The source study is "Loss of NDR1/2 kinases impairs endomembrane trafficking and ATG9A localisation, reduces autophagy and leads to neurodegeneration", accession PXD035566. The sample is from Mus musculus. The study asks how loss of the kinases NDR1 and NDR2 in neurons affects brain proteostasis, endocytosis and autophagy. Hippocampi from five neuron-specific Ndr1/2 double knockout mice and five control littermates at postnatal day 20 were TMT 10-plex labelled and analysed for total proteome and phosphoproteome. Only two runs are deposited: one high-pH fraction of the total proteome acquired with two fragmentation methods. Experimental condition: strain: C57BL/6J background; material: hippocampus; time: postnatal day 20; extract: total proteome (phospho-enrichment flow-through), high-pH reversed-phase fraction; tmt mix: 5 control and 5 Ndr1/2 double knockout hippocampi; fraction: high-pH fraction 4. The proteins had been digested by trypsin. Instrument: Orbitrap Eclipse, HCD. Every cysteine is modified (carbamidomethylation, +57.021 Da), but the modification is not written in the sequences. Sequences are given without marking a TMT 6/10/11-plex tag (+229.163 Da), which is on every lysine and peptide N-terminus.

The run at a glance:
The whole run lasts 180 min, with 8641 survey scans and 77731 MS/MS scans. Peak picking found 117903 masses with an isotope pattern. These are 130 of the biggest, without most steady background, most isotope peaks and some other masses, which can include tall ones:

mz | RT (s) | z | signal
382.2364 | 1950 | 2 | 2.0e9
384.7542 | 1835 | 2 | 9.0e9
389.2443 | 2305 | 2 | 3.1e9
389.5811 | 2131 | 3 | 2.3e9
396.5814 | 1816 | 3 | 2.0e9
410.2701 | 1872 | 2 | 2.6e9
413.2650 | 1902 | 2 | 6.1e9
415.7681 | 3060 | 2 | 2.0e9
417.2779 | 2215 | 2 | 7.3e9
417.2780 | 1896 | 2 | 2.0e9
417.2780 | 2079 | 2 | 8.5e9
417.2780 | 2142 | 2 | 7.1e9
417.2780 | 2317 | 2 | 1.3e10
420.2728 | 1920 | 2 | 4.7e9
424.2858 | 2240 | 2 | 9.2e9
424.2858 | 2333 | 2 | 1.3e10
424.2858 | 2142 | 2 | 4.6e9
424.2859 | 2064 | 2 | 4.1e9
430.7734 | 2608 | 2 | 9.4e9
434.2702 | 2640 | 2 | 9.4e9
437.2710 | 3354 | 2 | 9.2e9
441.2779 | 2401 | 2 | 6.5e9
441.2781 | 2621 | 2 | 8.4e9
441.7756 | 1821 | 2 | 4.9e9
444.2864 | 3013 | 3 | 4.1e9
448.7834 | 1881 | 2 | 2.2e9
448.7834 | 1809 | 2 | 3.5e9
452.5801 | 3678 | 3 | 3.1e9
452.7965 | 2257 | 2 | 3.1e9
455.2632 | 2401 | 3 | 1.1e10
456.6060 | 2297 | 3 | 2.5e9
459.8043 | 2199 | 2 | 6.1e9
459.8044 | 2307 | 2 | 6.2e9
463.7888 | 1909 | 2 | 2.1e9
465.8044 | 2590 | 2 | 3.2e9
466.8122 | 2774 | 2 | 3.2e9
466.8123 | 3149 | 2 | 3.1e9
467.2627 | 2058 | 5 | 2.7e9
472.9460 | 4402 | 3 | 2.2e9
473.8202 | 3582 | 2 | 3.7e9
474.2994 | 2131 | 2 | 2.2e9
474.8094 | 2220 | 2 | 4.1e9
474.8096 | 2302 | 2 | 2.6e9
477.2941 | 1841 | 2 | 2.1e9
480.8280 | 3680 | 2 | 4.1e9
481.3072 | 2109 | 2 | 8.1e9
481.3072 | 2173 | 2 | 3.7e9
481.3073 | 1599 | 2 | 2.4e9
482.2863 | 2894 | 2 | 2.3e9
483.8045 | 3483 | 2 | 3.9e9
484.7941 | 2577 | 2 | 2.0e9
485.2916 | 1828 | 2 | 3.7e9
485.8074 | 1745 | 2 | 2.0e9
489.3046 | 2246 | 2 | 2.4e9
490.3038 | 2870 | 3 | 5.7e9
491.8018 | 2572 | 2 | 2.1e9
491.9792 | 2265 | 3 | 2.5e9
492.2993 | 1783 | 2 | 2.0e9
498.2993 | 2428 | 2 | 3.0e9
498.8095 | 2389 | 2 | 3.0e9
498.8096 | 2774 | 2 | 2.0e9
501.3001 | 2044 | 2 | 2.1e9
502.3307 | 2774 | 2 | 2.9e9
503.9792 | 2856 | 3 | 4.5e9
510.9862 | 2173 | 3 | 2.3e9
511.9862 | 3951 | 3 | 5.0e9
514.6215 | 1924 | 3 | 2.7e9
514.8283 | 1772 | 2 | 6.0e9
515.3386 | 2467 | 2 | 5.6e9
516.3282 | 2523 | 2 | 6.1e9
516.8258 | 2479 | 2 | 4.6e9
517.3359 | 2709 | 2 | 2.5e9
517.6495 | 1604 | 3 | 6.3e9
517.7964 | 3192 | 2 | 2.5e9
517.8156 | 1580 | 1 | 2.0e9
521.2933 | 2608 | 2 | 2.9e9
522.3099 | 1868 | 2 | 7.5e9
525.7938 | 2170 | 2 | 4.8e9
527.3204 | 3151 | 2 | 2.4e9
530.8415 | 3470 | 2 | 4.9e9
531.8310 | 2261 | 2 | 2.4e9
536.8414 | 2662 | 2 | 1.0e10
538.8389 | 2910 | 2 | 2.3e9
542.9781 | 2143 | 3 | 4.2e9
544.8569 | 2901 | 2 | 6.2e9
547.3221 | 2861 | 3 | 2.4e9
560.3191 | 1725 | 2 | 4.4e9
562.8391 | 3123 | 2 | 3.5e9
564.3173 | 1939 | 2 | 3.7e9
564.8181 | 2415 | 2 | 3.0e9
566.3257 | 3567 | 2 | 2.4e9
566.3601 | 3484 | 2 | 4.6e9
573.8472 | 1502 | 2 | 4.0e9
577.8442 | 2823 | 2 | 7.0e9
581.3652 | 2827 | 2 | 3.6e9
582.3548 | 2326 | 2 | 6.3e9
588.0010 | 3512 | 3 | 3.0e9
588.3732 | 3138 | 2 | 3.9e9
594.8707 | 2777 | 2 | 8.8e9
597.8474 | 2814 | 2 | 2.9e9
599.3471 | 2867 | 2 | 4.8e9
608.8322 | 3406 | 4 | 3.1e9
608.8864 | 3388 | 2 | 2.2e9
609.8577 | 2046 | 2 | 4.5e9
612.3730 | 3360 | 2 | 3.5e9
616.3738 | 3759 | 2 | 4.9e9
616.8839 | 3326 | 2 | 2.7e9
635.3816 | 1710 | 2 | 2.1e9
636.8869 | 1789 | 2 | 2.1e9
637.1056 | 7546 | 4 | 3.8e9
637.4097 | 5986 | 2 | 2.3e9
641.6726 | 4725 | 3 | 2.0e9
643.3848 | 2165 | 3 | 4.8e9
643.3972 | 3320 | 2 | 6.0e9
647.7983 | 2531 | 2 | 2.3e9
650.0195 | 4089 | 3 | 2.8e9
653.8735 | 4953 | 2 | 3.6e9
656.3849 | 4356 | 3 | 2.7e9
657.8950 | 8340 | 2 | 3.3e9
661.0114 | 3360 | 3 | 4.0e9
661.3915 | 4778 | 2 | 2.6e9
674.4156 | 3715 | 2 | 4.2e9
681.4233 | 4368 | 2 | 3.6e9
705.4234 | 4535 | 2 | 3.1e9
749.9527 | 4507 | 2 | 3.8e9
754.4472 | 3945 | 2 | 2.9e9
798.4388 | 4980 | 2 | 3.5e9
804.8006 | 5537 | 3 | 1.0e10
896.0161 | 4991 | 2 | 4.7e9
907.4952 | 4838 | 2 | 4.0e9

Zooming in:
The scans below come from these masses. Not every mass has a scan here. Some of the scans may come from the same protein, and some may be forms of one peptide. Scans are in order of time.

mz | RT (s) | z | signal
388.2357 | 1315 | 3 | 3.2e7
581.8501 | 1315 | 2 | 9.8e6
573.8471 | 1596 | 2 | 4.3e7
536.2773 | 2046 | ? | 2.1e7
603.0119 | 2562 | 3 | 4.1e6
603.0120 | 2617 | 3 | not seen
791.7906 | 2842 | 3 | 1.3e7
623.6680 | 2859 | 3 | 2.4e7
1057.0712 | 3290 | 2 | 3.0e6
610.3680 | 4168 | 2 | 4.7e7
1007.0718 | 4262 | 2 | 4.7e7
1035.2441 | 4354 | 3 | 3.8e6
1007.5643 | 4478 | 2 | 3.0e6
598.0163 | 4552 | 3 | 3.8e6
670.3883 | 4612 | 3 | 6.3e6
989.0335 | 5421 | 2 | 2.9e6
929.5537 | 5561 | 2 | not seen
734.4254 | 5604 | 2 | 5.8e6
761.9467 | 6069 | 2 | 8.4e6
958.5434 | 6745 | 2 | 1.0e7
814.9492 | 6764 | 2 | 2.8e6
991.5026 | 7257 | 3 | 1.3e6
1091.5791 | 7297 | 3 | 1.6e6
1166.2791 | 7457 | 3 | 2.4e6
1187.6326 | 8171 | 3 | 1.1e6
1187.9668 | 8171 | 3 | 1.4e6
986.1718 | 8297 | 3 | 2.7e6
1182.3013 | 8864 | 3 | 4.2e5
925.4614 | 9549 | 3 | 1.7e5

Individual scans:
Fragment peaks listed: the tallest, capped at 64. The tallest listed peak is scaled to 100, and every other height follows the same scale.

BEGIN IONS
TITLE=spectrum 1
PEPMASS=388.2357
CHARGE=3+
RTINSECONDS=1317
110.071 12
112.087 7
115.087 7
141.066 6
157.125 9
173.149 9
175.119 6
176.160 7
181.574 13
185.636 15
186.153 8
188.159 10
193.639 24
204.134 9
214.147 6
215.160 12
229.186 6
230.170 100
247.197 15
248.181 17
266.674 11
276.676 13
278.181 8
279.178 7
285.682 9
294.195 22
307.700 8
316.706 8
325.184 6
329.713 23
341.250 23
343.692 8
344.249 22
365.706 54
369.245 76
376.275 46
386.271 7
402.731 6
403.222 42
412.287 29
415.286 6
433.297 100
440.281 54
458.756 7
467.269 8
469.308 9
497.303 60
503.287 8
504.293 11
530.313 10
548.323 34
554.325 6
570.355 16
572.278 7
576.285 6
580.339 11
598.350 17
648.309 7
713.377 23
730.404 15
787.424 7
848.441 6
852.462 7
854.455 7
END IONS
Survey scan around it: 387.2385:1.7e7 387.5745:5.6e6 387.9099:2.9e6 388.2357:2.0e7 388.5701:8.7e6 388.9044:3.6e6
Ion assignments: 376.275 y(1) +K | 433.297 y(2) +G | 548.323 y(3) +D | 386.271 b(1) +R | 193.639 b(1) 2+ | 730.404 b(5) | 365.706 b(5) 2+ | 787.424 b(6) +G | 415.286 y(2)-H2O | 530.313 y(3)-H2O | 440.281 b(2)-NH3 | 497.303 b(3)-NH3 | 598.350 b(4)-NH3 | 713.377 b(5)-NH3 | 112.087 imm R-NH3 | 230.170 tag ion
Sequence: RAGTDGK
Match confidence: firm

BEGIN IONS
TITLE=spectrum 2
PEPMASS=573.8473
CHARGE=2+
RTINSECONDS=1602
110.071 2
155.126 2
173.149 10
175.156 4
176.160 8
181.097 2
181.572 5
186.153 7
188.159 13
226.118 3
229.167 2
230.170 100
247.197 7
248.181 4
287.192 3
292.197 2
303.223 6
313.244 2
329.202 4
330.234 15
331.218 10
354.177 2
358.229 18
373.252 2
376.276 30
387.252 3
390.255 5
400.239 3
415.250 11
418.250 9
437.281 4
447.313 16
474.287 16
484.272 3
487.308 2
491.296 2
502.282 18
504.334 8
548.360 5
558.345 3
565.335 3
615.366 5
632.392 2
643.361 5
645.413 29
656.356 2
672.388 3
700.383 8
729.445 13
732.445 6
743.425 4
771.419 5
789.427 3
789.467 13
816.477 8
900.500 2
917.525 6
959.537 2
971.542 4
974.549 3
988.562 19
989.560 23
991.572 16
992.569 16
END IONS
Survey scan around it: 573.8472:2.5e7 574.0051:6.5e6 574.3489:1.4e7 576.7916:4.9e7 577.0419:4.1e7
Ion assignments: 376.276 y(1) +K | 447.313 y(2) +A | 548.360 y(3) +T | 645.413 y(4) +P | 732.445 y(5) +S | 789.467 y(6) +G | 358.229 b(1) +Q | 415.250 b(2) +G | 502.282 b(3) +S | 700.383 b(5) +PT | 771.419 b(6) +A | 484.272 b(3)-H2O | 330.234 a(1) | 387.252 a(2) | 474.287 a(3) | 672.388 a(5) | 743.425 a(6) | 565.335 p-NH3 2+ | 230.170 tag ion
Sequence: QGSPTAK
Match confidence: firm

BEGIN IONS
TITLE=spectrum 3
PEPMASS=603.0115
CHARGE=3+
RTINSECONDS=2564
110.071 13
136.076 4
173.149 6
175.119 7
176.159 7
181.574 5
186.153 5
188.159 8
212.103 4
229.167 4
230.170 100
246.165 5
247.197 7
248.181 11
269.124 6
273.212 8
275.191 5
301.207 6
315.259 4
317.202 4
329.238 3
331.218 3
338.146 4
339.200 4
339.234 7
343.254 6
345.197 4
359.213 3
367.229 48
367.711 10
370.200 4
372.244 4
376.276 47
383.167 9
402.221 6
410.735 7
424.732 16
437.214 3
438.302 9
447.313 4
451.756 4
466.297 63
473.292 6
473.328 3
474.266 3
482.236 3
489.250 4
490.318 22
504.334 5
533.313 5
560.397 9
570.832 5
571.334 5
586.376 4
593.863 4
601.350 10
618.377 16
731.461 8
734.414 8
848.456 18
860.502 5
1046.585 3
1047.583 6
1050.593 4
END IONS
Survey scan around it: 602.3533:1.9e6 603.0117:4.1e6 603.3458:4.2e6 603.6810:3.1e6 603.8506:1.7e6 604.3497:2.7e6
Ion assignments: 376.276 y(1) +K | 490.318 y(2) +N | 618.377 y(3) +Q | 731.461 y(4) +I | 860.502 y(5) +Q[Deamidated] | 367.229 b(1) +H | 466.297 b(2) +V | 339.200 b(5) 2+ +PGG | 734.414 b(6) +G | 367.711 b(6) 2+ | 848.456 b(7) +N | 424.732 b(7) 2+ | 474.266 b(8) 2+ +V | 473.292 y(2)-NH3 | 601.350 y(3)-NH3 | 339.234 a(1) | 438.302 a(2) | 212.103 int PGG | 269.124 int PGGG | 383.167 int PGGGN | 482.236 int PGGGNV | 110.071 imm H | 230.170 tag ion
Sequence: HVPGGGNVQ[Deamidated]IQNK
Match confidence: firm

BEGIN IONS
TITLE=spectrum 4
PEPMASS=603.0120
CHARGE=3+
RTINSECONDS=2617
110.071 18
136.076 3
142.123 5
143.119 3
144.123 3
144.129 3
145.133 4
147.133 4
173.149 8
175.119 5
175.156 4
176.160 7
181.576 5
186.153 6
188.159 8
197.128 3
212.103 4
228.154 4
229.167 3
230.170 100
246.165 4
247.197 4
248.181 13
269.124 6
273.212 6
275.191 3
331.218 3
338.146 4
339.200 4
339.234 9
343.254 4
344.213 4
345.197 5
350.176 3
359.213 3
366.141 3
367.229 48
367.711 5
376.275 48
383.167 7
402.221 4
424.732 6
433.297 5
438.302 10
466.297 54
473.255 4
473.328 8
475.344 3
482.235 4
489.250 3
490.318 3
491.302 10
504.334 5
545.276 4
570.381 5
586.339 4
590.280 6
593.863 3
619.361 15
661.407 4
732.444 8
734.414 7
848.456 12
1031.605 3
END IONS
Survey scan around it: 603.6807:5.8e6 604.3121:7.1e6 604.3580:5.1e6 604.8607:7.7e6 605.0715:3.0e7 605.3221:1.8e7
The same precursor as scan 3. A modification may sit on another residue here, which would move the fragments between the two sites. Shared peaks include that scan's b(1), b(2), b(5) 2+, b(6), b(6) 2+, b(7), b(7) 2+ and y(1).
Ion assignments: 376.275 y(1) +K | 491.302 y(2) +N[Deamidated] | 619.361 y(3) +Q | 732.444 y(4) +I | 367.229 b(1) +H | 466.297 b(2) +V | 339.200 b(5) 2+ +PGG | 734.414 b(6) +G | 367.711 b(6) 2+ | 848.456 b(7) +N | 424.732 b(7) 2+ | 339.234 a(1) | 438.302 a(2) | 197.128 int VP | 212.103 int PGG | 269.124 int PGGG | 383.167 int PGGGN | 482.235 int PGGGNV | 110.071 imm H | 230.170 tag ion
Sequence: HVPGGGNVQIQN[Deamidated]K
Match confidence: good
Alternative assignments: HVPGGGNVQIQ[Deamidated]NK (speculative)

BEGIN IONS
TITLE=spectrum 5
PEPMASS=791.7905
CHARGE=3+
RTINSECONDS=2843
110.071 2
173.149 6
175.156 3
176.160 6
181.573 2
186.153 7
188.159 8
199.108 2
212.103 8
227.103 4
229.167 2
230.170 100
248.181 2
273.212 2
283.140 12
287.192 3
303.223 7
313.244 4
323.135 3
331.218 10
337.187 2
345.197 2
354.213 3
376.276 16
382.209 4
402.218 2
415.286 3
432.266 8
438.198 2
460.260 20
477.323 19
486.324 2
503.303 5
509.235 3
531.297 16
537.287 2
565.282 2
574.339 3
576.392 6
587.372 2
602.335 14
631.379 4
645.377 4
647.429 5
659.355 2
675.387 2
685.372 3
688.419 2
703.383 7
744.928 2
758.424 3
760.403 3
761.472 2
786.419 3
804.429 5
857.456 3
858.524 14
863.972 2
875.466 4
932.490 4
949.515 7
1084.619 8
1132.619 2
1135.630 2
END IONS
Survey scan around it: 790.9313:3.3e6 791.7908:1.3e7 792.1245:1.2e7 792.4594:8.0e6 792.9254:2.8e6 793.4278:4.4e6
Ion assignments: 376.276 y(1) +K | 477.323 y(2) +T | 576.392 y(3) +V | 647.429 y(4) +A | 761.472 y(5) +N | 858.524 y(6) +P | 1084.619 y(8) +PE | 331.218 b(1) +T | 460.260 b(2) +E | 531.297 b(3) +A | 602.335 b(4) +A | 703.383 b(5) +T | 804.429 b(6) +T | 875.466 b(7) +A | 932.490 b(8) +G | 645.377 b(9) 2+ +K | 758.424 b(11) 2+ +PE | 863.972 b(13) 2+ +PN | 685.372 b(5)-H2O | 786.419 b(6)-H2O | 857.456 b(7)-H2O | 303.223 a(1) | 432.266 a(2) | 503.303 a(3) | 574.339 a(4) | 675.387 a(5) | 199.108 int PE-CO | 212.103 int PN | 227.103 int PE | 283.140 int PNA | 382.209 int PNAV | 415.286 int GK | 438.198 int PEPN | 486.324 int AGK | 509.235 int PEPNA | 587.372 int TAGK | 230.170 tag ion
Sequence: TEAATTAGKPEPNAVTK
Match confidence: firm

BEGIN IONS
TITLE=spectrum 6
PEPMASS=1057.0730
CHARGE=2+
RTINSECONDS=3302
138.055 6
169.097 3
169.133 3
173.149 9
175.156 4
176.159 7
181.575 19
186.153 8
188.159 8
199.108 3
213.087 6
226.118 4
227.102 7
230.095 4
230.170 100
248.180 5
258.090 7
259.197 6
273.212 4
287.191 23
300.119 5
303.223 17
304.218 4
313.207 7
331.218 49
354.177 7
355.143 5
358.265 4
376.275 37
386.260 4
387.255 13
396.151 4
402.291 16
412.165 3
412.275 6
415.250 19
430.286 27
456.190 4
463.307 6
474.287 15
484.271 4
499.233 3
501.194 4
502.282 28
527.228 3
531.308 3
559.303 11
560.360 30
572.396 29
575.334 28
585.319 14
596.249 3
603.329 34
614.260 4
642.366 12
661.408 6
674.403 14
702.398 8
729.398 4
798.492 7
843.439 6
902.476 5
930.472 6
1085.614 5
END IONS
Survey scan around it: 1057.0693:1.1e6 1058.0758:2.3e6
Ion assignments: 376.275 y(1) +K | 572.396 y(3) +PV | 798.492 y(5) +PE | 287.191 b(1) +G | 415.250 b(2) +Q | 502.282 b(3) +S | 603.329 b(4) +T | 702.398 b(5) +V | 358.265 y(1)-H2O | 484.271 b(3)-H2O | 585.319 b(4)-H2O | 259.197 a(1) | 387.255 a(2) | 474.287 a(3) | 575.334 a(4) | 674.403 a(5) | 355.143 int PPC | 456.190 int PPCT | 527.228 int PPCTA | 614.260 int PPCTAS | 230.170 tag ion
Sequence: GQSTVPPCTASPEPVK
Match confidence: firm

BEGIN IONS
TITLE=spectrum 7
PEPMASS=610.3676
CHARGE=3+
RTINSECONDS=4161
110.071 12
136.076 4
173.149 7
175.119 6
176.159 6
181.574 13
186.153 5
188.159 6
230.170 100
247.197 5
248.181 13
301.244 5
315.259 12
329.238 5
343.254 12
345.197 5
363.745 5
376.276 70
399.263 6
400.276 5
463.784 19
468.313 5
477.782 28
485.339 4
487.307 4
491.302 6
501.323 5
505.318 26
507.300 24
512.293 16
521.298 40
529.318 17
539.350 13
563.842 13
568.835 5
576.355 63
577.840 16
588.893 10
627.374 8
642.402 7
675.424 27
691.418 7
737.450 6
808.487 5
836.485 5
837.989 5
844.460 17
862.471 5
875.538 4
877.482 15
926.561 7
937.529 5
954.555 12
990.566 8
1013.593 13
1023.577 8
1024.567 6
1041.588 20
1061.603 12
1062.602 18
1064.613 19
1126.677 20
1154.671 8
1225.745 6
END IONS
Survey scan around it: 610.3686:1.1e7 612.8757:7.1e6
Ion assignments: 376.276 y(1) +K | 505.318 y(2) +E | 576.355 y(3) +A | 675.424 y(4) +V | 875.538 y(6) +SL | 329.238 b(1) +V | 485.339 b(2) +R | 954.555 b(7) | 477.782 b(7) 2+ | 1041.588 b(8) +S | 521.298 b(8) 2+ | 1154.671 b(9) +L | 577.840 b(9) 2+ | 627.374 b(10) 2+ +V | 487.307 y(2)-H2O | 468.313 b(2)-NH3 | 539.350 b(3)-NH3 | 737.450 b(5)-NH3 | 808.487 b(6)-NH3 | 937.529 b(7)-NH3 | 1023.577 b(8)-H2O | 1024.567 b(8)-NH3 | 512.293 b(8)-H2O 2+ | 568.835 b(9)-H2O 2+ | 301.244 a(1) | 926.561 a(7) | 1013.593 a(8) | 1126.677 a(9) | 230.170 tag ion
Sequence: VRAPTAESLVAEK
Match confidence: firm
Further peaks fit a co-eluting peptide: LGELSDK/2 at m/z 610.37, with 400.276 b(2) | 491.302 y(2) | 529.318 b(3) | 642.402 b(4) | 691.418 y(4) | 844.460 b(6) | 877.482 y(6)

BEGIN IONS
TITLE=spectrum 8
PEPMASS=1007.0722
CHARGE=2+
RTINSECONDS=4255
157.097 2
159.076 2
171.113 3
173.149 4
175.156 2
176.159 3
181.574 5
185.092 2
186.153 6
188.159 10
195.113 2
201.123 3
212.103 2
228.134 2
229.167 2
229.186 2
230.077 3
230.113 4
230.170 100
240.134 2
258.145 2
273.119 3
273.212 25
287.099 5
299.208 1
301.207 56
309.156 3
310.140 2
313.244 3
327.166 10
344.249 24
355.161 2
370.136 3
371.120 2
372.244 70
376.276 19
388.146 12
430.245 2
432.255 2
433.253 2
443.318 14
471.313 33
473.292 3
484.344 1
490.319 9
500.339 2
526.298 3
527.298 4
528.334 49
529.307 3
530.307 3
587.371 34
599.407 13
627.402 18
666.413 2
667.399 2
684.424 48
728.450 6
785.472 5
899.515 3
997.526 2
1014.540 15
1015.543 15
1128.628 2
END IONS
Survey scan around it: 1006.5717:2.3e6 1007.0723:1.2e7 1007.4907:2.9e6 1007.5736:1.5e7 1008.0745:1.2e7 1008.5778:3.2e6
Ion assignments: 376.276 y(1) +K | 490.319 y(2) +N | 587.371 y(3) +P | 684.424 y(4) +P | 301.207 b(1) +A | 372.244 b(2) +A | 471.313 b(3) +V | 528.334 b(4) +G | 627.402 b(5) +V | 728.450 b(6) +T | 785.472 b(7) +G | 899.515 b(8) +N | 1014.540 b(9) +D | 473.292 y(2)-NH3 | 666.413 y(4)-H2O | 667.399 y(4)-NH3 | 273.212 a(1) | 344.249 a(2) | 443.318 a(3) | 500.339 a(4) | 599.407 a(5) | 157.097 int VG | 159.076 int TG | 171.113 int AV | 195.113 int PP | 201.123 int VT | 212.103 int PN | 228.134 int AVG | 230.077 int ND | 240.134 int GVT-H2O | 258.145 int GVT | 273.119 int TGN | 287.099 int GND | 309.156 int PPN | 388.146 int TGND | 230.170 tag ion | 1015.543 b(9) isotope
Sequence: AAVGVTGNDITTPPNK
Match confidence: firm

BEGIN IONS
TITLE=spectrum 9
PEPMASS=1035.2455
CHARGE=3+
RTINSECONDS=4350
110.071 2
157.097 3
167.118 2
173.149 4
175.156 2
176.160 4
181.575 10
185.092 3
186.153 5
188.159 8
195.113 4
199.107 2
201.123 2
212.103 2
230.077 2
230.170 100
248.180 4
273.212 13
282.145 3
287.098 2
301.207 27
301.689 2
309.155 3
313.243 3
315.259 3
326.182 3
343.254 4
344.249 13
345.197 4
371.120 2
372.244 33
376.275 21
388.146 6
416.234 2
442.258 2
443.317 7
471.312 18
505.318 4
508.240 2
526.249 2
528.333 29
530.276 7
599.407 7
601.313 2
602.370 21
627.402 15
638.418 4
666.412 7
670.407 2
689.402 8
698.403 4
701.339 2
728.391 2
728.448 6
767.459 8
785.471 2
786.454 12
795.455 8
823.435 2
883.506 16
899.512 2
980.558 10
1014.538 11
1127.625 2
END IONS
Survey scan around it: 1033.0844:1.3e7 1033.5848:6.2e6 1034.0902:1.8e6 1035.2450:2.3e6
Against scan 8, the neutral mass is about 1090.58 Da heavier. Recurring here: that scan's b(3), b(4), b(5), b(6), b(7), b(8), b(9) and y(1).
Ion assignments: 376.275 y(1) +K | 505.318 y(2) +E | 602.370 y(3) +P | 301.689 y(3) 2+ | 689.402 y(4) +S | 786.454 y(5) +P | 883.506 y(6) +P | 442.258 y(6) 2+ | 980.558 y(7) +P | 301.207 b(1) +A | 372.244 b(2) +A | 471.312 b(3) +V | 528.333 b(4) +G | 627.402 b(5) +V | 728.448 b(6) +T | 785.471 b(7) +G | 899.512 b(8) +N | 1014.538 b(9) +D | 1127.625 b(10) +I | 767.459 b(7)-H2O | 273.212 a(1) | 344.249 a(2) | 443.317 a(3) | 599.407 a(5) | 157.097 int VG | 167.118 int PP-CO | 185.092 int PS | 195.113 int PP | 199.107 int TP | 201.123 int VT | 212.103 int PN | 230.077 int ND | 282.145 int PPS | 287.098 int GND | 309.155 int PPN | 388.146 int TGND | 508.240 int PPSPE | 666.412 int PPNK | 698.403 int PNKE | 795.455 int PPNKE | 230.170 tag ion
Sequence: AAVGVTGNDITTPPNKEPPPSPEK
Match confidence: firm

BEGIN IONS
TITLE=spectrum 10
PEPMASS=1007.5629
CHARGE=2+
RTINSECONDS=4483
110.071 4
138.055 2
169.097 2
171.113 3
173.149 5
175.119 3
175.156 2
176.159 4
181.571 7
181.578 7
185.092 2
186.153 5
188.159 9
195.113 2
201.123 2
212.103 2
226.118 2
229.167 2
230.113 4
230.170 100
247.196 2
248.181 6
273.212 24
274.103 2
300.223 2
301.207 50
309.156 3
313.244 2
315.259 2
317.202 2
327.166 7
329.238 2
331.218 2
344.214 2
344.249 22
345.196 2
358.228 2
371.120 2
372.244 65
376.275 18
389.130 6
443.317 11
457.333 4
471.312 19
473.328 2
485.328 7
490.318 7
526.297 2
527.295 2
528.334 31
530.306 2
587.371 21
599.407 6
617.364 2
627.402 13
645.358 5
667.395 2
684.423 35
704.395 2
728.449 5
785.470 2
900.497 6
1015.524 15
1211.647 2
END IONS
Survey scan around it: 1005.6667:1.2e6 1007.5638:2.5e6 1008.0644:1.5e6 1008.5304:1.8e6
Relative to scan 8, this peptide measures about 0.98 Da heavier. The peaks in common include that scan's b(4), b(5), b(6), b(7), y(1), y(2), y(3) and y(4). Shifted by that mass: scan 8's b(8) to 900.497, b(9) to 1015.524.
Ion assignments: 376.275 y(1) +K | 490.318 y(2) +N | 587.371 y(3) +P | 684.423 y(4) +P | 301.207 b(1) +A | 372.244 b(2) +A | 471.312 b(3) +V | 528.334 b(4) +G | 627.402 b(5) +V | 728.449 b(6) +T | 785.470 b(7) +G | 900.497 b(8) +N[Deamidated] | 1015.524 b(9) +D | 667.395 y(4)-NH3 | 1211.647 b(11)-H2O | 273.212 a(1) | 344.249 a(2) | 443.317 a(3) | 599.407 a(5) | 171.113 int AV | 195.113 int PP | 201.123 int VT | 212.103 int PN | 274.103 int TGN[Deamidated] | 309.156 int PPN | 389.130 int TGN[Deamidated]D | 230.170 tag ion
Sequence: AAVGVTGN[Deamidated]DITTPPNK
Match confidence: good

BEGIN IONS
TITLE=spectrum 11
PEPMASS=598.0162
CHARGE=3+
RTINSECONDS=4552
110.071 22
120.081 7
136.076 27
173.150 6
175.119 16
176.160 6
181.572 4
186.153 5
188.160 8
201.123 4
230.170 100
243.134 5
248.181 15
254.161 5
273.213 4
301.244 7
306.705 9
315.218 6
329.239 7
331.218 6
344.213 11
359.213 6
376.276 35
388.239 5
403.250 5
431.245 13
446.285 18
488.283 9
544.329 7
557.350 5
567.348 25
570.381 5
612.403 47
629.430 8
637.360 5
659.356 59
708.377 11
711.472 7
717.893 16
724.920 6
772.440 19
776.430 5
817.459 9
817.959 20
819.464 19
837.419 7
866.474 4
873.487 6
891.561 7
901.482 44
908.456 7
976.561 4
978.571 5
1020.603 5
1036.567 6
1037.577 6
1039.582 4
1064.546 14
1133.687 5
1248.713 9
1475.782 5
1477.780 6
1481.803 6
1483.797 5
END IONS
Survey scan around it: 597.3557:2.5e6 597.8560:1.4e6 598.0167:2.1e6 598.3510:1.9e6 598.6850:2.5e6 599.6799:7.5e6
Ion assignments: 376.276 y(1) +K | 629.430 y(3) +PR | 315.218 y(3) 2+ | 891.561 y(5) +YV | 446.285 y(5) 2+ | 1020.603 y(6) +E | 1133.687 y(7) +L | 567.348 y(7) 2+ | 1248.713 y(8) +D | 724.920 y(10) 2+ +SI | 344.213 b(1) +N | 431.245 b(2) +S | 544.329 b(3) +I | 659.356 b(4) +D | 772.440 b(5) +L | 901.482 b(6) +E | 1064.546 b(7) +Y | 612.403 y(3)-NH3 | 306.705 y(3)-NH3 2+ | 711.472 y(4)-NH3 | 403.250 a(2) | 873.487 a(6) | 201.123 int SI | 243.134 int LE | 254.161 int PR | 136.076 imm Y | 230.170 tag ion
Sequence: NSIDLEYVPRK
Match confidence: firm

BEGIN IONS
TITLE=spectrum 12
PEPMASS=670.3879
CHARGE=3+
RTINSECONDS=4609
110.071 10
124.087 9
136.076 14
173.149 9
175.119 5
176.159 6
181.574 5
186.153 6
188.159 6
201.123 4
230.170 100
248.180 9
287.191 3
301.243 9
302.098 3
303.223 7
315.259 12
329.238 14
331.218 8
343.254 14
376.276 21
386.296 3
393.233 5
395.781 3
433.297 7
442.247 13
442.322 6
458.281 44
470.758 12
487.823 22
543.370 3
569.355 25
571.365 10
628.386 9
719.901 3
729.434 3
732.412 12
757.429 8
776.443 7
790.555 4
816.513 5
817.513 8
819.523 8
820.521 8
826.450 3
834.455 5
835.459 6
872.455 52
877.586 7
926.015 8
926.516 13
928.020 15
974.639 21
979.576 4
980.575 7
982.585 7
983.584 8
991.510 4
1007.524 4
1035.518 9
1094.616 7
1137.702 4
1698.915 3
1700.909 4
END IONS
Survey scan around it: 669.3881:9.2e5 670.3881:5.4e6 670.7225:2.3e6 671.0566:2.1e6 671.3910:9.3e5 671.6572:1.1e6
Ion assignments: 376.276 y(1) +K | 790.555 y(3) +GK | 395.781 y(3) 2+ | 877.586 y(4) +S | 974.639 y(5) +P | 487.823 y(5) 2+ | 1137.702 y(6) +Y | 569.355 y(6) 2+ | 719.901 y(9) 2+ +GED | 776.443 y(10) 2+ +L | 343.254 b(1) +L | 458.281 b(2) +D | 571.365 b(3) +L | 628.386 b(4) +G | 757.429 b(5) +E | 872.455 b(6) +D | 1035.518 b(7) +Y | 315.259 a(1) | 543.370 a(3) | 729.434 a(5) | 1007.524 a(7) | 302.098 int GED | 136.076 imm Y | 230.170 tag ion
Sequence: LDLGEDYPSGKK
Match confidence: firm

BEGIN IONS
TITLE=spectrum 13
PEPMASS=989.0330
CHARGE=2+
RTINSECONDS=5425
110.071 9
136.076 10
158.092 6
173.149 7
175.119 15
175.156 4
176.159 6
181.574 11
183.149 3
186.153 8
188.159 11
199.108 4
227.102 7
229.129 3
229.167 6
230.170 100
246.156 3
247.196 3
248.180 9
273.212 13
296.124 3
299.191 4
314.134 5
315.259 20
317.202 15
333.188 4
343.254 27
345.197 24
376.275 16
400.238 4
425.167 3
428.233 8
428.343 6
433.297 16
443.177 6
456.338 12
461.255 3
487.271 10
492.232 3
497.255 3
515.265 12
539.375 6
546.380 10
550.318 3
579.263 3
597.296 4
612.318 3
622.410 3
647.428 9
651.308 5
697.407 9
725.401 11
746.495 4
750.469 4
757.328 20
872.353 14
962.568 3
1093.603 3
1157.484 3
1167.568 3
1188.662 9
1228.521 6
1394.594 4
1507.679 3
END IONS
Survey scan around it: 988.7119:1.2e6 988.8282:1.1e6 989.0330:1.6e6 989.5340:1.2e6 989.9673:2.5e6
Ion assignments: 376.275 y(1) +K | 433.297 y(2) +G | 546.380 y(3) +L | 647.428 y(4) +T | 746.495 y(5) +V | 962.568 y(7) +SE | 1188.662 y(9) +PE | 345.197 b(1) +D | 492.232 b(2) +M[Oxidation] | 579.263 b(3) +S | 428.233 b(2)-CH4SO | 515.265 b(3)-CH4SO | 612.318 b(4)-CH4SO | 725.401 b(5)-CH4SO | 1167.568 b(9)-CH4SO | 317.202 a(1) | 230.170 tag ion
Sequence: DM[Oxidation]SPLPESEVTLGK
Match confidence: firm
Further peaks fit a co-eluting peptide: LLM[Oxidation]M[Oxidation]AGIDDCYTSAR/2 at m/z 989.47, with 175.119 y(1) | 246.156 y(2) | 333.188 y(3) | 456.338 b(2) | 597.296 y(5) | 757.328 y(6) | 872.353 y(7) | 1157.484 y(10) | 1228.521 y(11)

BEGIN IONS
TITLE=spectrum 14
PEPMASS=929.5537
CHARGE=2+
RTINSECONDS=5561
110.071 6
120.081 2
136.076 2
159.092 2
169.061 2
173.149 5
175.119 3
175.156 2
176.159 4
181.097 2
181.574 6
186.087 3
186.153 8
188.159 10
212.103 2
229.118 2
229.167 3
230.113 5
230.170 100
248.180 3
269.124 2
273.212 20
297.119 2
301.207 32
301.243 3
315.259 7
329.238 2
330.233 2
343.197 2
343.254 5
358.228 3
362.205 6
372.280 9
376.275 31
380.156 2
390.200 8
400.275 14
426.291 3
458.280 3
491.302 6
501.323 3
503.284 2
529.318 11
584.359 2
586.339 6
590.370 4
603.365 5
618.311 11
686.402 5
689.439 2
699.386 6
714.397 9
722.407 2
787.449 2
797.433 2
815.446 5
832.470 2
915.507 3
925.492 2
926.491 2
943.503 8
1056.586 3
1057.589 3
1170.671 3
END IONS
Ion assignments: 376.275 y(1) +K | 491.302 y(2) +D | 590.370 y(3) +V | 689.439 y(4) +V | 301.207 b(1) +A | 400.275 b(2) +V | 529.318 b(3) +E | 586.339 b(4) +G | 714.397 b(5) +Q | 815.446 b(6) +T | 943.503 b(7) +Q | 1056.586 b(8) +L | 797.433 b(6)-H2O | 925.492 b(7)-H2O | 273.212 a(1) | 372.280 a(2) | 501.323 a(3) | 686.402 a(5) | 787.449 a(6) | 915.507 a(7) | 343.197 int TQL | 230.170 tag ion | 1057.589 b(8) isotope
Sequence: AVEGQTQLLVVDK
Match confidence: firm

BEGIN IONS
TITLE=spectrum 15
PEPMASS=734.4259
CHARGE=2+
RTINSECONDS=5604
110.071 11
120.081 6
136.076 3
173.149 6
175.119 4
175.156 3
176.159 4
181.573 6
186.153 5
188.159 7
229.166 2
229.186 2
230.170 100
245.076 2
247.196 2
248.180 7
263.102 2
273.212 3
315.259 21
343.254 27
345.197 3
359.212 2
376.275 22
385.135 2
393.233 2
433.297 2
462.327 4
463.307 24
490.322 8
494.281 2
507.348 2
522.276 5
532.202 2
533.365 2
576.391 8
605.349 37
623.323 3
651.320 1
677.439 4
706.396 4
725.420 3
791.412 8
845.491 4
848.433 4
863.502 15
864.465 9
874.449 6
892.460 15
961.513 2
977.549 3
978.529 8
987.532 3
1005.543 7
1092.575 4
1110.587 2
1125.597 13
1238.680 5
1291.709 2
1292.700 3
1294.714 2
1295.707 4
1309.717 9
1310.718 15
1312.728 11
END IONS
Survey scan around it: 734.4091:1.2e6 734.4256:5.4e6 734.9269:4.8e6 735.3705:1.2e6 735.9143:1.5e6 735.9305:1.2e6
Ion assignments: 376.275 y(1) +K | 463.307 y(2) +S | 576.391 y(3) +I | 677.439 y(4) +T | 863.502 y(6) +EG | 978.529 y(7) +D | 1125.597 y(8) +F | 343.254 b(1) +L | 490.322 b(2) +F | 605.349 b(3) +D | 791.412 b(5) +EG | 892.460 b(6) +T | 1005.543 b(7) +I | 1092.575 b(8) +S | 845.491 y(6)-H2O | 874.449 b(6)-H2O | 987.532 b(7)-H2O | 315.259 a(1) | 462.327 a(2) | 864.465 a(6) | 977.549 a(7) | 725.420 p-H2O 2+ | 245.076 int DE | 263.102 int FD | 120.081 imm F | 230.170 tag ion
Sequence: LFDEGTISK
Match confidence: firm

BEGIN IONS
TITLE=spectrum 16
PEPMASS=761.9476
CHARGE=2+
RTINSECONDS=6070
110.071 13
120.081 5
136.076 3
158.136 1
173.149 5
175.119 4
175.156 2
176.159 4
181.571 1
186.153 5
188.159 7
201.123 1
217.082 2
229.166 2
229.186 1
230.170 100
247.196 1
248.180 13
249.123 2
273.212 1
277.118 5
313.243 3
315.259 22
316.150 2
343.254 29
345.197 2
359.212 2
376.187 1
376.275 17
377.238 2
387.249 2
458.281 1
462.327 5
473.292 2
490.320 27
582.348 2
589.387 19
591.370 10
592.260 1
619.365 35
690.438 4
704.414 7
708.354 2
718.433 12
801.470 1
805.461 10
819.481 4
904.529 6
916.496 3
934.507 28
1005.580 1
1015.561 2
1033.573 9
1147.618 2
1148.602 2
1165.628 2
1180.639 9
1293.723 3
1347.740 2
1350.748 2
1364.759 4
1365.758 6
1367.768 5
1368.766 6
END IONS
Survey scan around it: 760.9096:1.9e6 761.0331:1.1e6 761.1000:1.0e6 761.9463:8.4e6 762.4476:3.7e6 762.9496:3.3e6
Ion assignments: 376.275 y(1) +K | 589.387 y(3) +VN | 704.414 y(4) +D | 805.461 y(5) +T | 904.529 y(6) +V | 1180.639 y(8) +FE | 343.254 b(1) +L | 490.320 b(2) +F | 619.365 b(3) +E | 718.433 b(4) +V | 819.481 b(5) +T | 934.507 b(6) +D | 1033.573 b(7) +V | 1147.618 b(8) +N | 473.292 y(2)-NH3 | 801.470 b(5)-H2O | 916.496 b(6)-H2O | 1015.561 b(7)-H2O | 315.259 a(1) | 462.327 a(2) | 591.370 a(3) | 690.438 a(4) | 1005.580 a(7) | 201.123 int VT | 217.082 int TD | 249.123 int FE-CO | 277.118 int FE | 316.150 int VTD | 376.187 int FEV | 120.081 imm F | 230.170 tag ion
Sequence: LFEVTDVNK
Match confidence: firm

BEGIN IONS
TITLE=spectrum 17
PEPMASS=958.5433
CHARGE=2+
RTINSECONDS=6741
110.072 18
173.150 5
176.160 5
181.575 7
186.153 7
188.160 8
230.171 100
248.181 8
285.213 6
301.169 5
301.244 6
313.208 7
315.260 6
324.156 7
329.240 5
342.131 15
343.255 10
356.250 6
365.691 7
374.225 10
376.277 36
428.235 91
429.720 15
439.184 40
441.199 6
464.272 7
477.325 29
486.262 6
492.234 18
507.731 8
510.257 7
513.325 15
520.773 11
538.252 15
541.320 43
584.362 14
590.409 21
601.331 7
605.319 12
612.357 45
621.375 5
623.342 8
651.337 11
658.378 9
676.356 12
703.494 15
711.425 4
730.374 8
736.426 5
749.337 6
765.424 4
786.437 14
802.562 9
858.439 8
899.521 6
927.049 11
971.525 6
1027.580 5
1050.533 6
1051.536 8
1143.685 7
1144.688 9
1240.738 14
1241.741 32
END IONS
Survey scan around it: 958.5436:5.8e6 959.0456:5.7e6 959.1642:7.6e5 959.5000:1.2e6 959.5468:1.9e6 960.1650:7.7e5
Ion assignments: 376.277 y(1) +K | 477.325 y(2) +T | 590.409 y(3) +L | 703.494 y(4) +L | 802.562 y(5) +V | 1143.685 y(8) +PED | 1240.738 y(9) +P | 492.234 b(2) +M[Oxidation]D | 605.319 b(3) +L | 676.356 b(4) +A | 612.357 y(9)-NH3 2+ | 428.235 b(2)-CH4SO | 541.320 b(3)-CH4SO | 1050.533 b(8)-CH4SO | 324.156 int PPE | 342.131 int PED | 439.184 int PPED | 441.199 int PEDV | 538.252 int PPEDV | 651.337 int PPEDVL | 230.171 tag ion | 1051.536 b(8)-CH4SO isotope | 1144.688 y(8) isotope
Sequence: M[Oxidation]DLAPPEDVLLTK
Match confidence: firm

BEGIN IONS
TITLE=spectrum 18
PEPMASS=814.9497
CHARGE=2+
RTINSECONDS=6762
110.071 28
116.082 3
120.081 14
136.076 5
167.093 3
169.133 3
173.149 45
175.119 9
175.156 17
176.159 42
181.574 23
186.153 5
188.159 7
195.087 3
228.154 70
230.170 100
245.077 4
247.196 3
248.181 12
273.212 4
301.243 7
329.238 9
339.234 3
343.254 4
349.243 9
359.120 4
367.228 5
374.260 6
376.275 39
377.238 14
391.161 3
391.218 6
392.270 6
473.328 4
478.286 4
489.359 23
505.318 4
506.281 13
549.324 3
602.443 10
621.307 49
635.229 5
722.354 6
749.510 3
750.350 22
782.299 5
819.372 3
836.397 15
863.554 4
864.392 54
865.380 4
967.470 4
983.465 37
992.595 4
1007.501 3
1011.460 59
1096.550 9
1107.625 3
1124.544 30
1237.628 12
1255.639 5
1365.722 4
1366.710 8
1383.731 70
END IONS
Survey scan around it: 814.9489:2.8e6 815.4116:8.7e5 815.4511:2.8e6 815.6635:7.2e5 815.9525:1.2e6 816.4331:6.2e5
Ion assignments: no assignments
Sequence: no reliable match

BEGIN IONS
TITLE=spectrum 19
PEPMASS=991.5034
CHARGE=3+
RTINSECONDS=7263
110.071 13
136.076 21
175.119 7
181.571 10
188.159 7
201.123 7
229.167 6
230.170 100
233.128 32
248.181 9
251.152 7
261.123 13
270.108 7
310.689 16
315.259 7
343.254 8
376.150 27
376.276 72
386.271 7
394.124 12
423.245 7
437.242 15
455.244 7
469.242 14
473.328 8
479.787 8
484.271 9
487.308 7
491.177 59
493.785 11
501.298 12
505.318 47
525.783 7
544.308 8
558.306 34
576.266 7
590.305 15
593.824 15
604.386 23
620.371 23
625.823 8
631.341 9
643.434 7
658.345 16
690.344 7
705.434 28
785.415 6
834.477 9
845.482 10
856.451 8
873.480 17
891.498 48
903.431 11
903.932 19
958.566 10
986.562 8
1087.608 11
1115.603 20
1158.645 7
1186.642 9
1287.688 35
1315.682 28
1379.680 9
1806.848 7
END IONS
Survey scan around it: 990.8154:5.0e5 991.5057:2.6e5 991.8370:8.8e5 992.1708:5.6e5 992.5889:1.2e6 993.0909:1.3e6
Ion assignments: 376.276 y(1) +K | 505.318 y(2) +E | 604.386 y(3) +V | 705.434 y(4) +T | 834.477 y(5) +E | 891.498 y(6) +G | 386.271 b(1) +R | 501.298 b(2) +D | 251.152 b(2) 2+ | 469.242 b(6) 2+ | 525.783 b(7) 2+ +L | 590.305 b(8) 2+ +E | 625.823 b(9) 2+ +A | 1379.680 b(10) +E | 690.344 b(10) 2+ | 487.308 y(2)-H2O | 873.480 y(6)-H2O | 437.242 y(6)-H2O 2+ | 1315.682 y(10)-H2O | 658.345 y(10)-H2O 2+ | 484.271 b(2)-NH3 | 631.341 b(3)-NH3 | 986.562 b(7)-CH4SO | 1115.603 b(8)-CH4SO | 1186.642 b(9)-CH4SO | 620.371 a(3) | 201.123 int TV | 233.128 int PY-CO | 261.123 int PY | 376.150 int PYD | 394.124 int YDD | 491.177 int PYDD | 136.076 imm Y | 230.170 tag ion
Sequence: RDFM[Oxidation]AALEAEPYDDIVGETVEK
Match confidence: firm

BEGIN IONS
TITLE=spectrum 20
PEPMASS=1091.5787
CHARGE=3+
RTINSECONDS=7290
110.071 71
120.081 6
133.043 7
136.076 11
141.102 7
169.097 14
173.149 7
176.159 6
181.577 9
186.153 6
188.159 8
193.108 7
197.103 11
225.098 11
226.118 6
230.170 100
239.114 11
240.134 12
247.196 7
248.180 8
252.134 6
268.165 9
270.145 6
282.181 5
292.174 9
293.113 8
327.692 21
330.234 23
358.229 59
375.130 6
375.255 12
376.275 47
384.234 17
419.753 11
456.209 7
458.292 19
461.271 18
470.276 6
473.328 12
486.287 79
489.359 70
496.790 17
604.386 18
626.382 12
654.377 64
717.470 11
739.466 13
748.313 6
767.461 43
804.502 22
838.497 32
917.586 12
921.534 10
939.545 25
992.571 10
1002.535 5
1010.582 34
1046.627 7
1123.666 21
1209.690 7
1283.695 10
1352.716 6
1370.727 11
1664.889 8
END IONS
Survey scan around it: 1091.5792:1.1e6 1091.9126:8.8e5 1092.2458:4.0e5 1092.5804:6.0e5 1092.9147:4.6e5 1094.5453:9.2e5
Ion assignments: 376.275 y(1) +K | 489.359 y(2) +L | 604.386 y(3) +D | 717.470 y(4) +L | 804.502 y(5) +S | 917.586 y(6) +L | 1046.627 y(7) +E | 1209.690 y(8) +Y | 1664.889 y(13) | 358.229 b(1) +Q | 486.287 b(2) +Q | 654.377 b(4) +PA | 767.461 b(5) +L | 838.497 b(6) +A | 939.545 b(7) +T | 1010.582 b(8) +A | 1123.666 b(9) +L | 1283.695 b(10) +C | 1370.727 b(11) +S | 921.534 b(7)-H2O | 992.571 b(8)-H2O | 1352.716 b(11)-H2O | 330.234 a(1) | 458.292 a(2) | 626.382 a(4) | 739.466 a(5) | 141.102 int PA-CO | 169.097 int PA | 197.103 int SH-CO | 225.098 int SH | 226.118 int QP | 239.114 int HT | 240.134 int PAA | 252.134 int TPA-H2O | 270.145 int TPA | 282.181 int PAL | 293.113 int EY | 456.209 int PAASE | 110.071 imm H | 133.043 imm C(cam) | 136.076 imm Y | 230.170 tag ion
Sequence: QQPALATALCSHTPAASEYELSLDLK
Match confidence: firm

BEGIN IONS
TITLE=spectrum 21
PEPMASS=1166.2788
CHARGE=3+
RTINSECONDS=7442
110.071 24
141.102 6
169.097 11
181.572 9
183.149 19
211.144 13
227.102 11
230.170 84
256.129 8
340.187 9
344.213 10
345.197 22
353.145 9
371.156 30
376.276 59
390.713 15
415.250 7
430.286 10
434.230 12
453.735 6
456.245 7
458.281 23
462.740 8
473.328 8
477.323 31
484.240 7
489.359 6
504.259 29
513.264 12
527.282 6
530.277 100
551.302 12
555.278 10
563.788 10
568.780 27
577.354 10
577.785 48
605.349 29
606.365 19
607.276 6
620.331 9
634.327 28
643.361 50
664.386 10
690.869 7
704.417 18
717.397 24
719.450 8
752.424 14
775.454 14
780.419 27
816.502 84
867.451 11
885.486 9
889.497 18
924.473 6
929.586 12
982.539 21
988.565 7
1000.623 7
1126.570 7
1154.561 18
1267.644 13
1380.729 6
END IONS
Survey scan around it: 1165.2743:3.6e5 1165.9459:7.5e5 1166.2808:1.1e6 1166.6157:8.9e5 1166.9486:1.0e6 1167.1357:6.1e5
Ion assignments: 376.276 y(1) +K | 477.323 y(2) +T | 606.365 y(3) +E | 719.450 y(4) +L | 816.502 y(5) +P | 929.586 y(6) +L | 1000.623 y(7) +A | 344.213 b(1) +N | 415.250 b(2) +A | 530.277 b(3) +D | 643.361 b(4) +L | 780.419 b(5) +H | 390.713 b(5) 2+ | 867.451 b(6) +S | 434.230 b(6) 2+ | 924.473 b(7) +G | 462.740 b(7) 2+ | 513.264 b(8) 2+ +T | 1154.561 b(9) +E | 577.785 b(9) 2+ | 1267.644 b(10) +L | 634.327 b(10) 2+ | 1380.729 b(11) +I | 690.869 b(11) 2+ | 453.735 b(7)-H2O 2+ | 504.259 b(8)-H2O 2+ | 568.780 b(9)-H2O 2+ | 752.424 a(5) | 1126.570 a(9) | 141.102 int AP-CO | 169.097 int AP | 183.149 int LP-CO | 211.144 int LP | 256.129 int PAS | 340.187 int PLE | 371.156 int PASD | 484.240 int PASDL | 555.278 int PASDLA | 110.071 imm H | 230.170 tag ion
Sequence: NADLHSGTELIVDNSM[Oxidation]APASDLALPLETK
Match confidence: firm

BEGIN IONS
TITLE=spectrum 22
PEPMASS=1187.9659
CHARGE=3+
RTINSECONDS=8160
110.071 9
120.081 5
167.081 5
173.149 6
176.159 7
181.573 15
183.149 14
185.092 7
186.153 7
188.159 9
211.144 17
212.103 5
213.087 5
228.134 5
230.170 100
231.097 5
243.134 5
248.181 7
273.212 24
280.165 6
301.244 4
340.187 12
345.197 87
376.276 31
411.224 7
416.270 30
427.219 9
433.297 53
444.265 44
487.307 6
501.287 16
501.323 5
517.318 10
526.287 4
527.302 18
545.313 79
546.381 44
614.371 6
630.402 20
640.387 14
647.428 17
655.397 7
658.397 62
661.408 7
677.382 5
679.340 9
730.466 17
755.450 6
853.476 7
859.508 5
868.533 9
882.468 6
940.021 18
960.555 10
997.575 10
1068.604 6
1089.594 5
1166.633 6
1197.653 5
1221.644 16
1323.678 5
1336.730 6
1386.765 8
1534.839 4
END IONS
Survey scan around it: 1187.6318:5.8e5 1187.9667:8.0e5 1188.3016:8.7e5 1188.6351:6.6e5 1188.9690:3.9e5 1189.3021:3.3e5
Ion assignments: 376.276 y(1) +K | 433.297 y(2) +G | 546.381 y(3) +L | 647.428 y(4) +T | 345.197 b(1) +D | 444.265 b(2) +V | 545.313 b(3) +T | 658.397 b(4) +L | 755.450 b(5) +P | 868.533 b(6) +L | 997.575 b(7) +E | 1068.604 b(8) +A | 1197.653 b(9) +E | 677.382 b(10) 2+ +R | 940.021 b(15) 2+ | 630.402 y(4)-NH3 | 730.466 y(5)-CH4SO | 859.508 y(6)-CH4SO | 960.555 y(7)-CH4SO | 1089.594 y(8)-CH4SO | 1386.765 y(11)-CH4SO | 527.302 b(3)-H2O | 640.387 b(4)-H2O | 1336.730 b(10)-NH3 | 416.270 a(2) | 517.318 a(3) | 167.081 int PS-H2O | 183.149 int LP-CO | 185.092 int PS | 211.144 int LP | 213.087 int ET-H2O | 231.097 int ET | 243.134 int LE | 340.187 int PLE | 411.224 int PLEA | 427.219 int PSLE | 526.287 int PLVTD | 230.170 tag ion
Sequence: DVTLPLEAERPLVTDMTPSLETEM[Oxidation]TLGK isolated at M+1
Match confidence: tentative
Alternative assignments: DVTLPLEAERPLVTDM[Oxidation]TPSLETEMTLGK isolated at M+1 (tentative)

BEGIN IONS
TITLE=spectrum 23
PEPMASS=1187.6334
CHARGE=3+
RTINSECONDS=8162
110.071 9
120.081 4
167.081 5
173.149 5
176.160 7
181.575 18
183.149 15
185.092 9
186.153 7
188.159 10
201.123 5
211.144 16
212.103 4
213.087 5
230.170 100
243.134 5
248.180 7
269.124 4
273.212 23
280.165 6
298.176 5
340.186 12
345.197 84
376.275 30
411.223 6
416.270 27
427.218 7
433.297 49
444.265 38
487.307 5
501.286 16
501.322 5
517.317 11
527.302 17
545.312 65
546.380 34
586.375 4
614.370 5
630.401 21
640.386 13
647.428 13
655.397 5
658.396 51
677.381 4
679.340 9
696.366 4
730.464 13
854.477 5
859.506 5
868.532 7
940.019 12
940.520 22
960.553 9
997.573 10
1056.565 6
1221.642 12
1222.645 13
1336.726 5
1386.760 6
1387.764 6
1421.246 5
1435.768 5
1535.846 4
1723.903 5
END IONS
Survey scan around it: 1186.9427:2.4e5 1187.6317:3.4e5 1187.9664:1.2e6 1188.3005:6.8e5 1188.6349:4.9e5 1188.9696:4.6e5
Ion assignments: 376.275 y(1) +K | 433.297 y(2) +G | 546.380 y(3) +L | 647.428 y(4) +T | 345.197 b(1) +D | 444.265 b(2) +V | 545.312 b(3) +T | 658.396 b(4) +L | 868.532 b(6) +PL | 997.573 b(7) +E | 677.381 b(10) 2+ +AER | 940.019 b(15) 2+ | 630.401 y(4)-NH3 | 730.464 y(5)-CH4SO | 859.506 y(6)-CH4SO | 960.553 y(7)-CH4SO | 1386.760 y(11)-CH4SO | 527.302 b(3)-H2O | 640.386 b(4)-H2O | 1336.726 b(10)-NH3 | 416.270 a(2) | 517.317 a(3) | 167.081 int PS-H2O | 183.149 int LP-CO | 185.092 int PS | 201.123 int VT | 211.144 int LP | 243.134 int LE | 280.165 int PSL-H2O | 298.176 int PSL | 340.186 int PLE | 411.223 int PLEA | 427.218 int PSLE | 696.366 int PLEAER | 230.170 tag ion | 940.520 b(15) 2+ isotope | 1387.764 y(11)-CH4SO isotope
Sequence: DVTLPLEAERPLVTDMTPSLETEM[Oxidation]TLGK
Match confidence: tentative
Alternative assignments: DVTLPLEAERPLVTDM[Oxidation]TPSLETEMTLGK (speculative)

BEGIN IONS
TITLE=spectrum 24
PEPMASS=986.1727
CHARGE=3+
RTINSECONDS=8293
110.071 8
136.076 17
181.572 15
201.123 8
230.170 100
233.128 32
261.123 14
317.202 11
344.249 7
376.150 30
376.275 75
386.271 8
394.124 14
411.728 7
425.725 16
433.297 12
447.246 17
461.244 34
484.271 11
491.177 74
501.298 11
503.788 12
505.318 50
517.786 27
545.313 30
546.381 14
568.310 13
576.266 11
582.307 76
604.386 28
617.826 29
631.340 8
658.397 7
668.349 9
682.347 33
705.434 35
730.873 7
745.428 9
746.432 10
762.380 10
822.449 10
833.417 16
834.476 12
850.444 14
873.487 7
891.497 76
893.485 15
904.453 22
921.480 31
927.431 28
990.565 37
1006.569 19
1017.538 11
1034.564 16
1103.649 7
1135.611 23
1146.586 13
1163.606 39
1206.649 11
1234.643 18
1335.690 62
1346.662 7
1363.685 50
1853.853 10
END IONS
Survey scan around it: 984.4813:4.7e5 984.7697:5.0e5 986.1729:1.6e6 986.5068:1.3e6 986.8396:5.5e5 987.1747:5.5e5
Compared with scan 19, the neutral mass is about 15.99 Da lighter. Recurring here: that scan's b(1), b(2), y(1), y(2), y(3), y(4), y(5) and y(6). Shifted by that mass, divided by the ion's charge: that scan's b(6) 2+ to 461.244, b(7) 2+ to 517.786, b(8) 2+ to 582.307, b(9) 2+ to 617.826, b(10) to 1363.685.
Ion assignments: 376.275 y(1) +K | 505.318 y(2) +E | 604.386 y(3) +V | 705.434 y(4) +T | 834.476 y(5) +E | 891.497 y(6) +G | 990.565 y(7) +V | 1103.649 y(8) +I | 386.271 b(1) +R | 501.298 b(2) +D | 850.444 b(5) +FMA | 425.725 b(5) 2+ | 921.480 b(6) +A | 461.244 b(6) 2+ | 1034.564 b(7) +L | 517.786 b(7) 2+ | 1163.606 b(8) +E | 582.307 b(8) 2+ | 1234.643 b(9) +A | 617.826 b(9) 2+ | 1363.685 b(10) +E | 682.347 b(10) 2+ | 730.873 b(11) 2+ +P | 1853.853 b(14) +YDD | 927.431 b(14) 2+ | 873.487 y(6)-H2O | 484.271 b(2)-NH3 | 631.340 b(3)-NH3 | 762.380 b(4)-NH3 | 833.417 b(5)-NH3 | 904.453 b(6)-NH3 | 1017.538 b(7)-NH3 | 1146.586 b(8)-NH3 | 1346.662 b(10)-NH3 | 822.449 a(5) | 893.485 a(6) | 1006.569 a(7) | 1135.611 a(8) | 1206.649 a(9) | 1335.690 a(10) | 201.123 int TV | 233.128 int PY-CO | 261.123 int PY | 376.150 int PYD | 394.124 int YDD | 491.177 int PYDD | 136.076 imm Y | 230.170 tag ion
Sequence: RDFMAALEAEPYDDIVGETVEK
Match confidence: firm
Further peaks fit a co-eluting peptide: SLDISVWDYDIGK/2 at m/z 985.04, with 433.297 y(2) | 545.313 b(3) | 546.381 y(3) | 658.397 b(4) | 745.428 b(5)

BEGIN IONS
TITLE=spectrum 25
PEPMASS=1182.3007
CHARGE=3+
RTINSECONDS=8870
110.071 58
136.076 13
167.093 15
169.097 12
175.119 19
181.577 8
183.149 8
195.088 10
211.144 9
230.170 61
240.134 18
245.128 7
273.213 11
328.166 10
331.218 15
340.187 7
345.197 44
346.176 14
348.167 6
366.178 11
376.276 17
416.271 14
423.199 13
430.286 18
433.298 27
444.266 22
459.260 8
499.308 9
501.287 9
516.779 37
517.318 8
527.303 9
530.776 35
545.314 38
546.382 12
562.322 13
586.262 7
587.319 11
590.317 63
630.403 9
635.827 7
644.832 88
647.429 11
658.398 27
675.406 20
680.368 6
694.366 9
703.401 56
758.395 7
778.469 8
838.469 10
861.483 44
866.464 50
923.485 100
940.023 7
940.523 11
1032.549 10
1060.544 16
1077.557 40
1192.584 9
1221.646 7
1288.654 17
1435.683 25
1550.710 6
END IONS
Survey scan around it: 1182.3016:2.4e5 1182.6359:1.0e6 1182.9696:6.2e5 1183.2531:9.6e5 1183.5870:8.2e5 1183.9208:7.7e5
Ion assignments: 376.276 y(1) +K | 433.298 y(2) +G | 546.382 y(3) +L | 647.429 y(4) +T | 778.469 y(5) +M | 345.197 b(1) +D | 444.266 b(2) +V | 545.314 b(3) +T | 658.398 b(4) +L | 940.023 b(15) 2+ | 630.403 y(4)-NH3 | 527.303 b(3)-H2O | 416.271 a(2) | 517.318 a(3) | 230.170 tag ion | 940.523 b(15) 2+ isotope
Sequence: DVTLPLEAERPLVTDMTPSLETEMTLGK
Match confidence: good
Further peaks fit a co-eluting peptide: TVCIYGHLDVQPAALEDGWDSEPFTLVER/3 at m/z 1182.92, with 175.119 y(1) | 430.286 b(2) | 590.317 b(3) | 703.401 b(4) | 861.483 y(7) | 866.464 b(5) | 923.485 b(6) | 1060.544 b(7) | 1077.557 y(9) | 1192.584 y(10) | 1288.654 b(9) | 1435.683 y(12) | 1550.710 y(13)

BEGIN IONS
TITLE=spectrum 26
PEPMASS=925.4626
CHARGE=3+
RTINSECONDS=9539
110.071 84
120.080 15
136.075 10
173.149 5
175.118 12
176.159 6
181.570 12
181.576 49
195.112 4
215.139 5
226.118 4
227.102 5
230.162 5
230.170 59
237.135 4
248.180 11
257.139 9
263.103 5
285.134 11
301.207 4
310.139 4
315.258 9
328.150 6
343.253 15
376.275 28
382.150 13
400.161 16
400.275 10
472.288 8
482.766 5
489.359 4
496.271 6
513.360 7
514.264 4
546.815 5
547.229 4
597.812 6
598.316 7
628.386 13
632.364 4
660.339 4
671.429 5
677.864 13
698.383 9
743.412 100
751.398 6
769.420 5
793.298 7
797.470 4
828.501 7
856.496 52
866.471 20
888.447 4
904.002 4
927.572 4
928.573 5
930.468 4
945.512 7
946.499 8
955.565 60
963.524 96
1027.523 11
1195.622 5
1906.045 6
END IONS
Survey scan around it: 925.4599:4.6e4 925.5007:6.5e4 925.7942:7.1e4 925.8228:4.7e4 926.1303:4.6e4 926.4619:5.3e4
Ion assignments: 175.118 y(1) +R | 930.468 y(8) | 1027.523 y(9) +P | 514.264 y(9) 2+ | 343.253 b(1) +L | 400.275 b(2) +G | 513.360 b(3) +I | 628.386 b(4) +D | 743.412 b(5) +D | 856.496 b(6) +L | 955.565 b(7) +V | 546.815 b(8) 2+ +H | 677.864 b(10) 2+ +FD | 751.398 b(11) 2+ +F | 472.288 y(4)-CH4SO | 698.383 y(6)-CH4SO | 769.420 y(7)-CH4SO | 866.471 y(8)-CH4SO | 963.524 y(9)-CH4SO | 315.258 a(1) | 828.501 a(6) | 927.572 a(7) | 195.112 int PP | 215.139 int TL | 227.102 int PE | 237.135 int VH | 257.139 int HF-CO | 263.103 int FD | 285.134 int HF | 310.139 int DPP | 328.150 int PET | 400.161 int HFD | 547.229 int HFDF | 110.071 imm H | 120.080 imm F | 230.170 tag ion
Sequence: LGIDDLVHFDFMDPPAPETLM[Oxidation]R
Match confidence: firm

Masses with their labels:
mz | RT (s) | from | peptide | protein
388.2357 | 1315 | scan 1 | RAGTDGK | Dhx15
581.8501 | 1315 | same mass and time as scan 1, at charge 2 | RAGTDGK | Dhx15
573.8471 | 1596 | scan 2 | QGSPTAK | Iqsec3
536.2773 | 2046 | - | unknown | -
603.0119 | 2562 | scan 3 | HVPGGGNVQ[Deamidated]IQNK | Map4
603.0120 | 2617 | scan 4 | HVPGGGNVQIQN[Deamidated]K (site uncertain) | Map4
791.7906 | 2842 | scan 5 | TEAATTAGKPEPNAVTK | Map4
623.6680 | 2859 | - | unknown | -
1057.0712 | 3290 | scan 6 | GQSTVPPCTASPEPVK | Map4
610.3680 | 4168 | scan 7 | VRAPTAESLVAEK | Iqsec3
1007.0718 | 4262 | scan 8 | AAVGVTGNDITTPPNK | Map4
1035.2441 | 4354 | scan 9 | AAVGVTGNDITTPPNKEPPPSPEK | Map4
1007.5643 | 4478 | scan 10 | AAVGVTGN[Deamidated]DITTPPNK | Map4
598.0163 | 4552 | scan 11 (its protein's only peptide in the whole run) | NSIDLEYVPRK | Lingo2 (rests on one peptide)
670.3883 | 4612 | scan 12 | LDLGEDYPSGKK | Dhx15
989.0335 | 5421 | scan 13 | DM[Oxidation]SPLPESEVTLGK | Map4
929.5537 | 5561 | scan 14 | AVEGQTQLLVVDK | Nherf2
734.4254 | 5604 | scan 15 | LFDEGTISK | Mb21d2
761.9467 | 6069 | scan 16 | LFEVTDVNK | Iqsec3
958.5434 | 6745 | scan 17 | M[Oxidation]DLAPPEDVLLTK | Map4
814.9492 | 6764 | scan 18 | unknown | -
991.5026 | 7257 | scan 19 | RDFM[Oxidation]AALEAEPYDDIVGETVEK | Map4
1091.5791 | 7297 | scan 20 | QQPALATALCSHTPAASEYELSLDLK | Iqsec3
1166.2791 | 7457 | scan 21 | NADLHSGTELIVDNSM[Oxidation]APASDLALPLETK | Map4
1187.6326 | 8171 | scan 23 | DVTLPLEAERPLVTDMTPSLETEM[Oxidation]TLGK (site uncertain) | Map4
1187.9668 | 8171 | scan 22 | DVTLPLEAERPLVTDMTPSLETEM[Oxidation]TLGK isolated at M+1 (site uncertain) | Map4
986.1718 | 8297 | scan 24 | RDFMAALEAEPYDDIVGETVEK | Map4
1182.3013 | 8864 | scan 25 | DVTLPLEAERPLVTDMTPSLETEMTLGK | Map4
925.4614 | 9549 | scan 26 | LGIDDLVHFDFMDPPAPETLM[Oxidation]R | Dhx15

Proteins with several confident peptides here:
- Scans 1, 12 and 26: 3 peptides of ATP-dependent RNA helicase DHX15 (Dhx15, O35286). These scans cover residues 7-25 and 517-538 of its 795 residues.
- Scans 2, 7, 16 and 20: 4 peptides of IQ motif and SEC7 domain-containing protein 3 (Iqsec3, Q3TES0). These scans cover residues 270-295, 353-365, 880-888 and 1021-1027 of its 1195 residues.
- Scans 3, 4, 5, 6, 8, 9, 10, 13, 17, 19, 21, 22, 23, 24 and 25: 10 peptides of Microtubule-associated protein 4 (Map4, P27546). These scans cover residues 23-44, 357-369, 431-458, 473-486, 529-557, 588-603, 647-670, 933-949 and 989-1001 of its 1125 residues.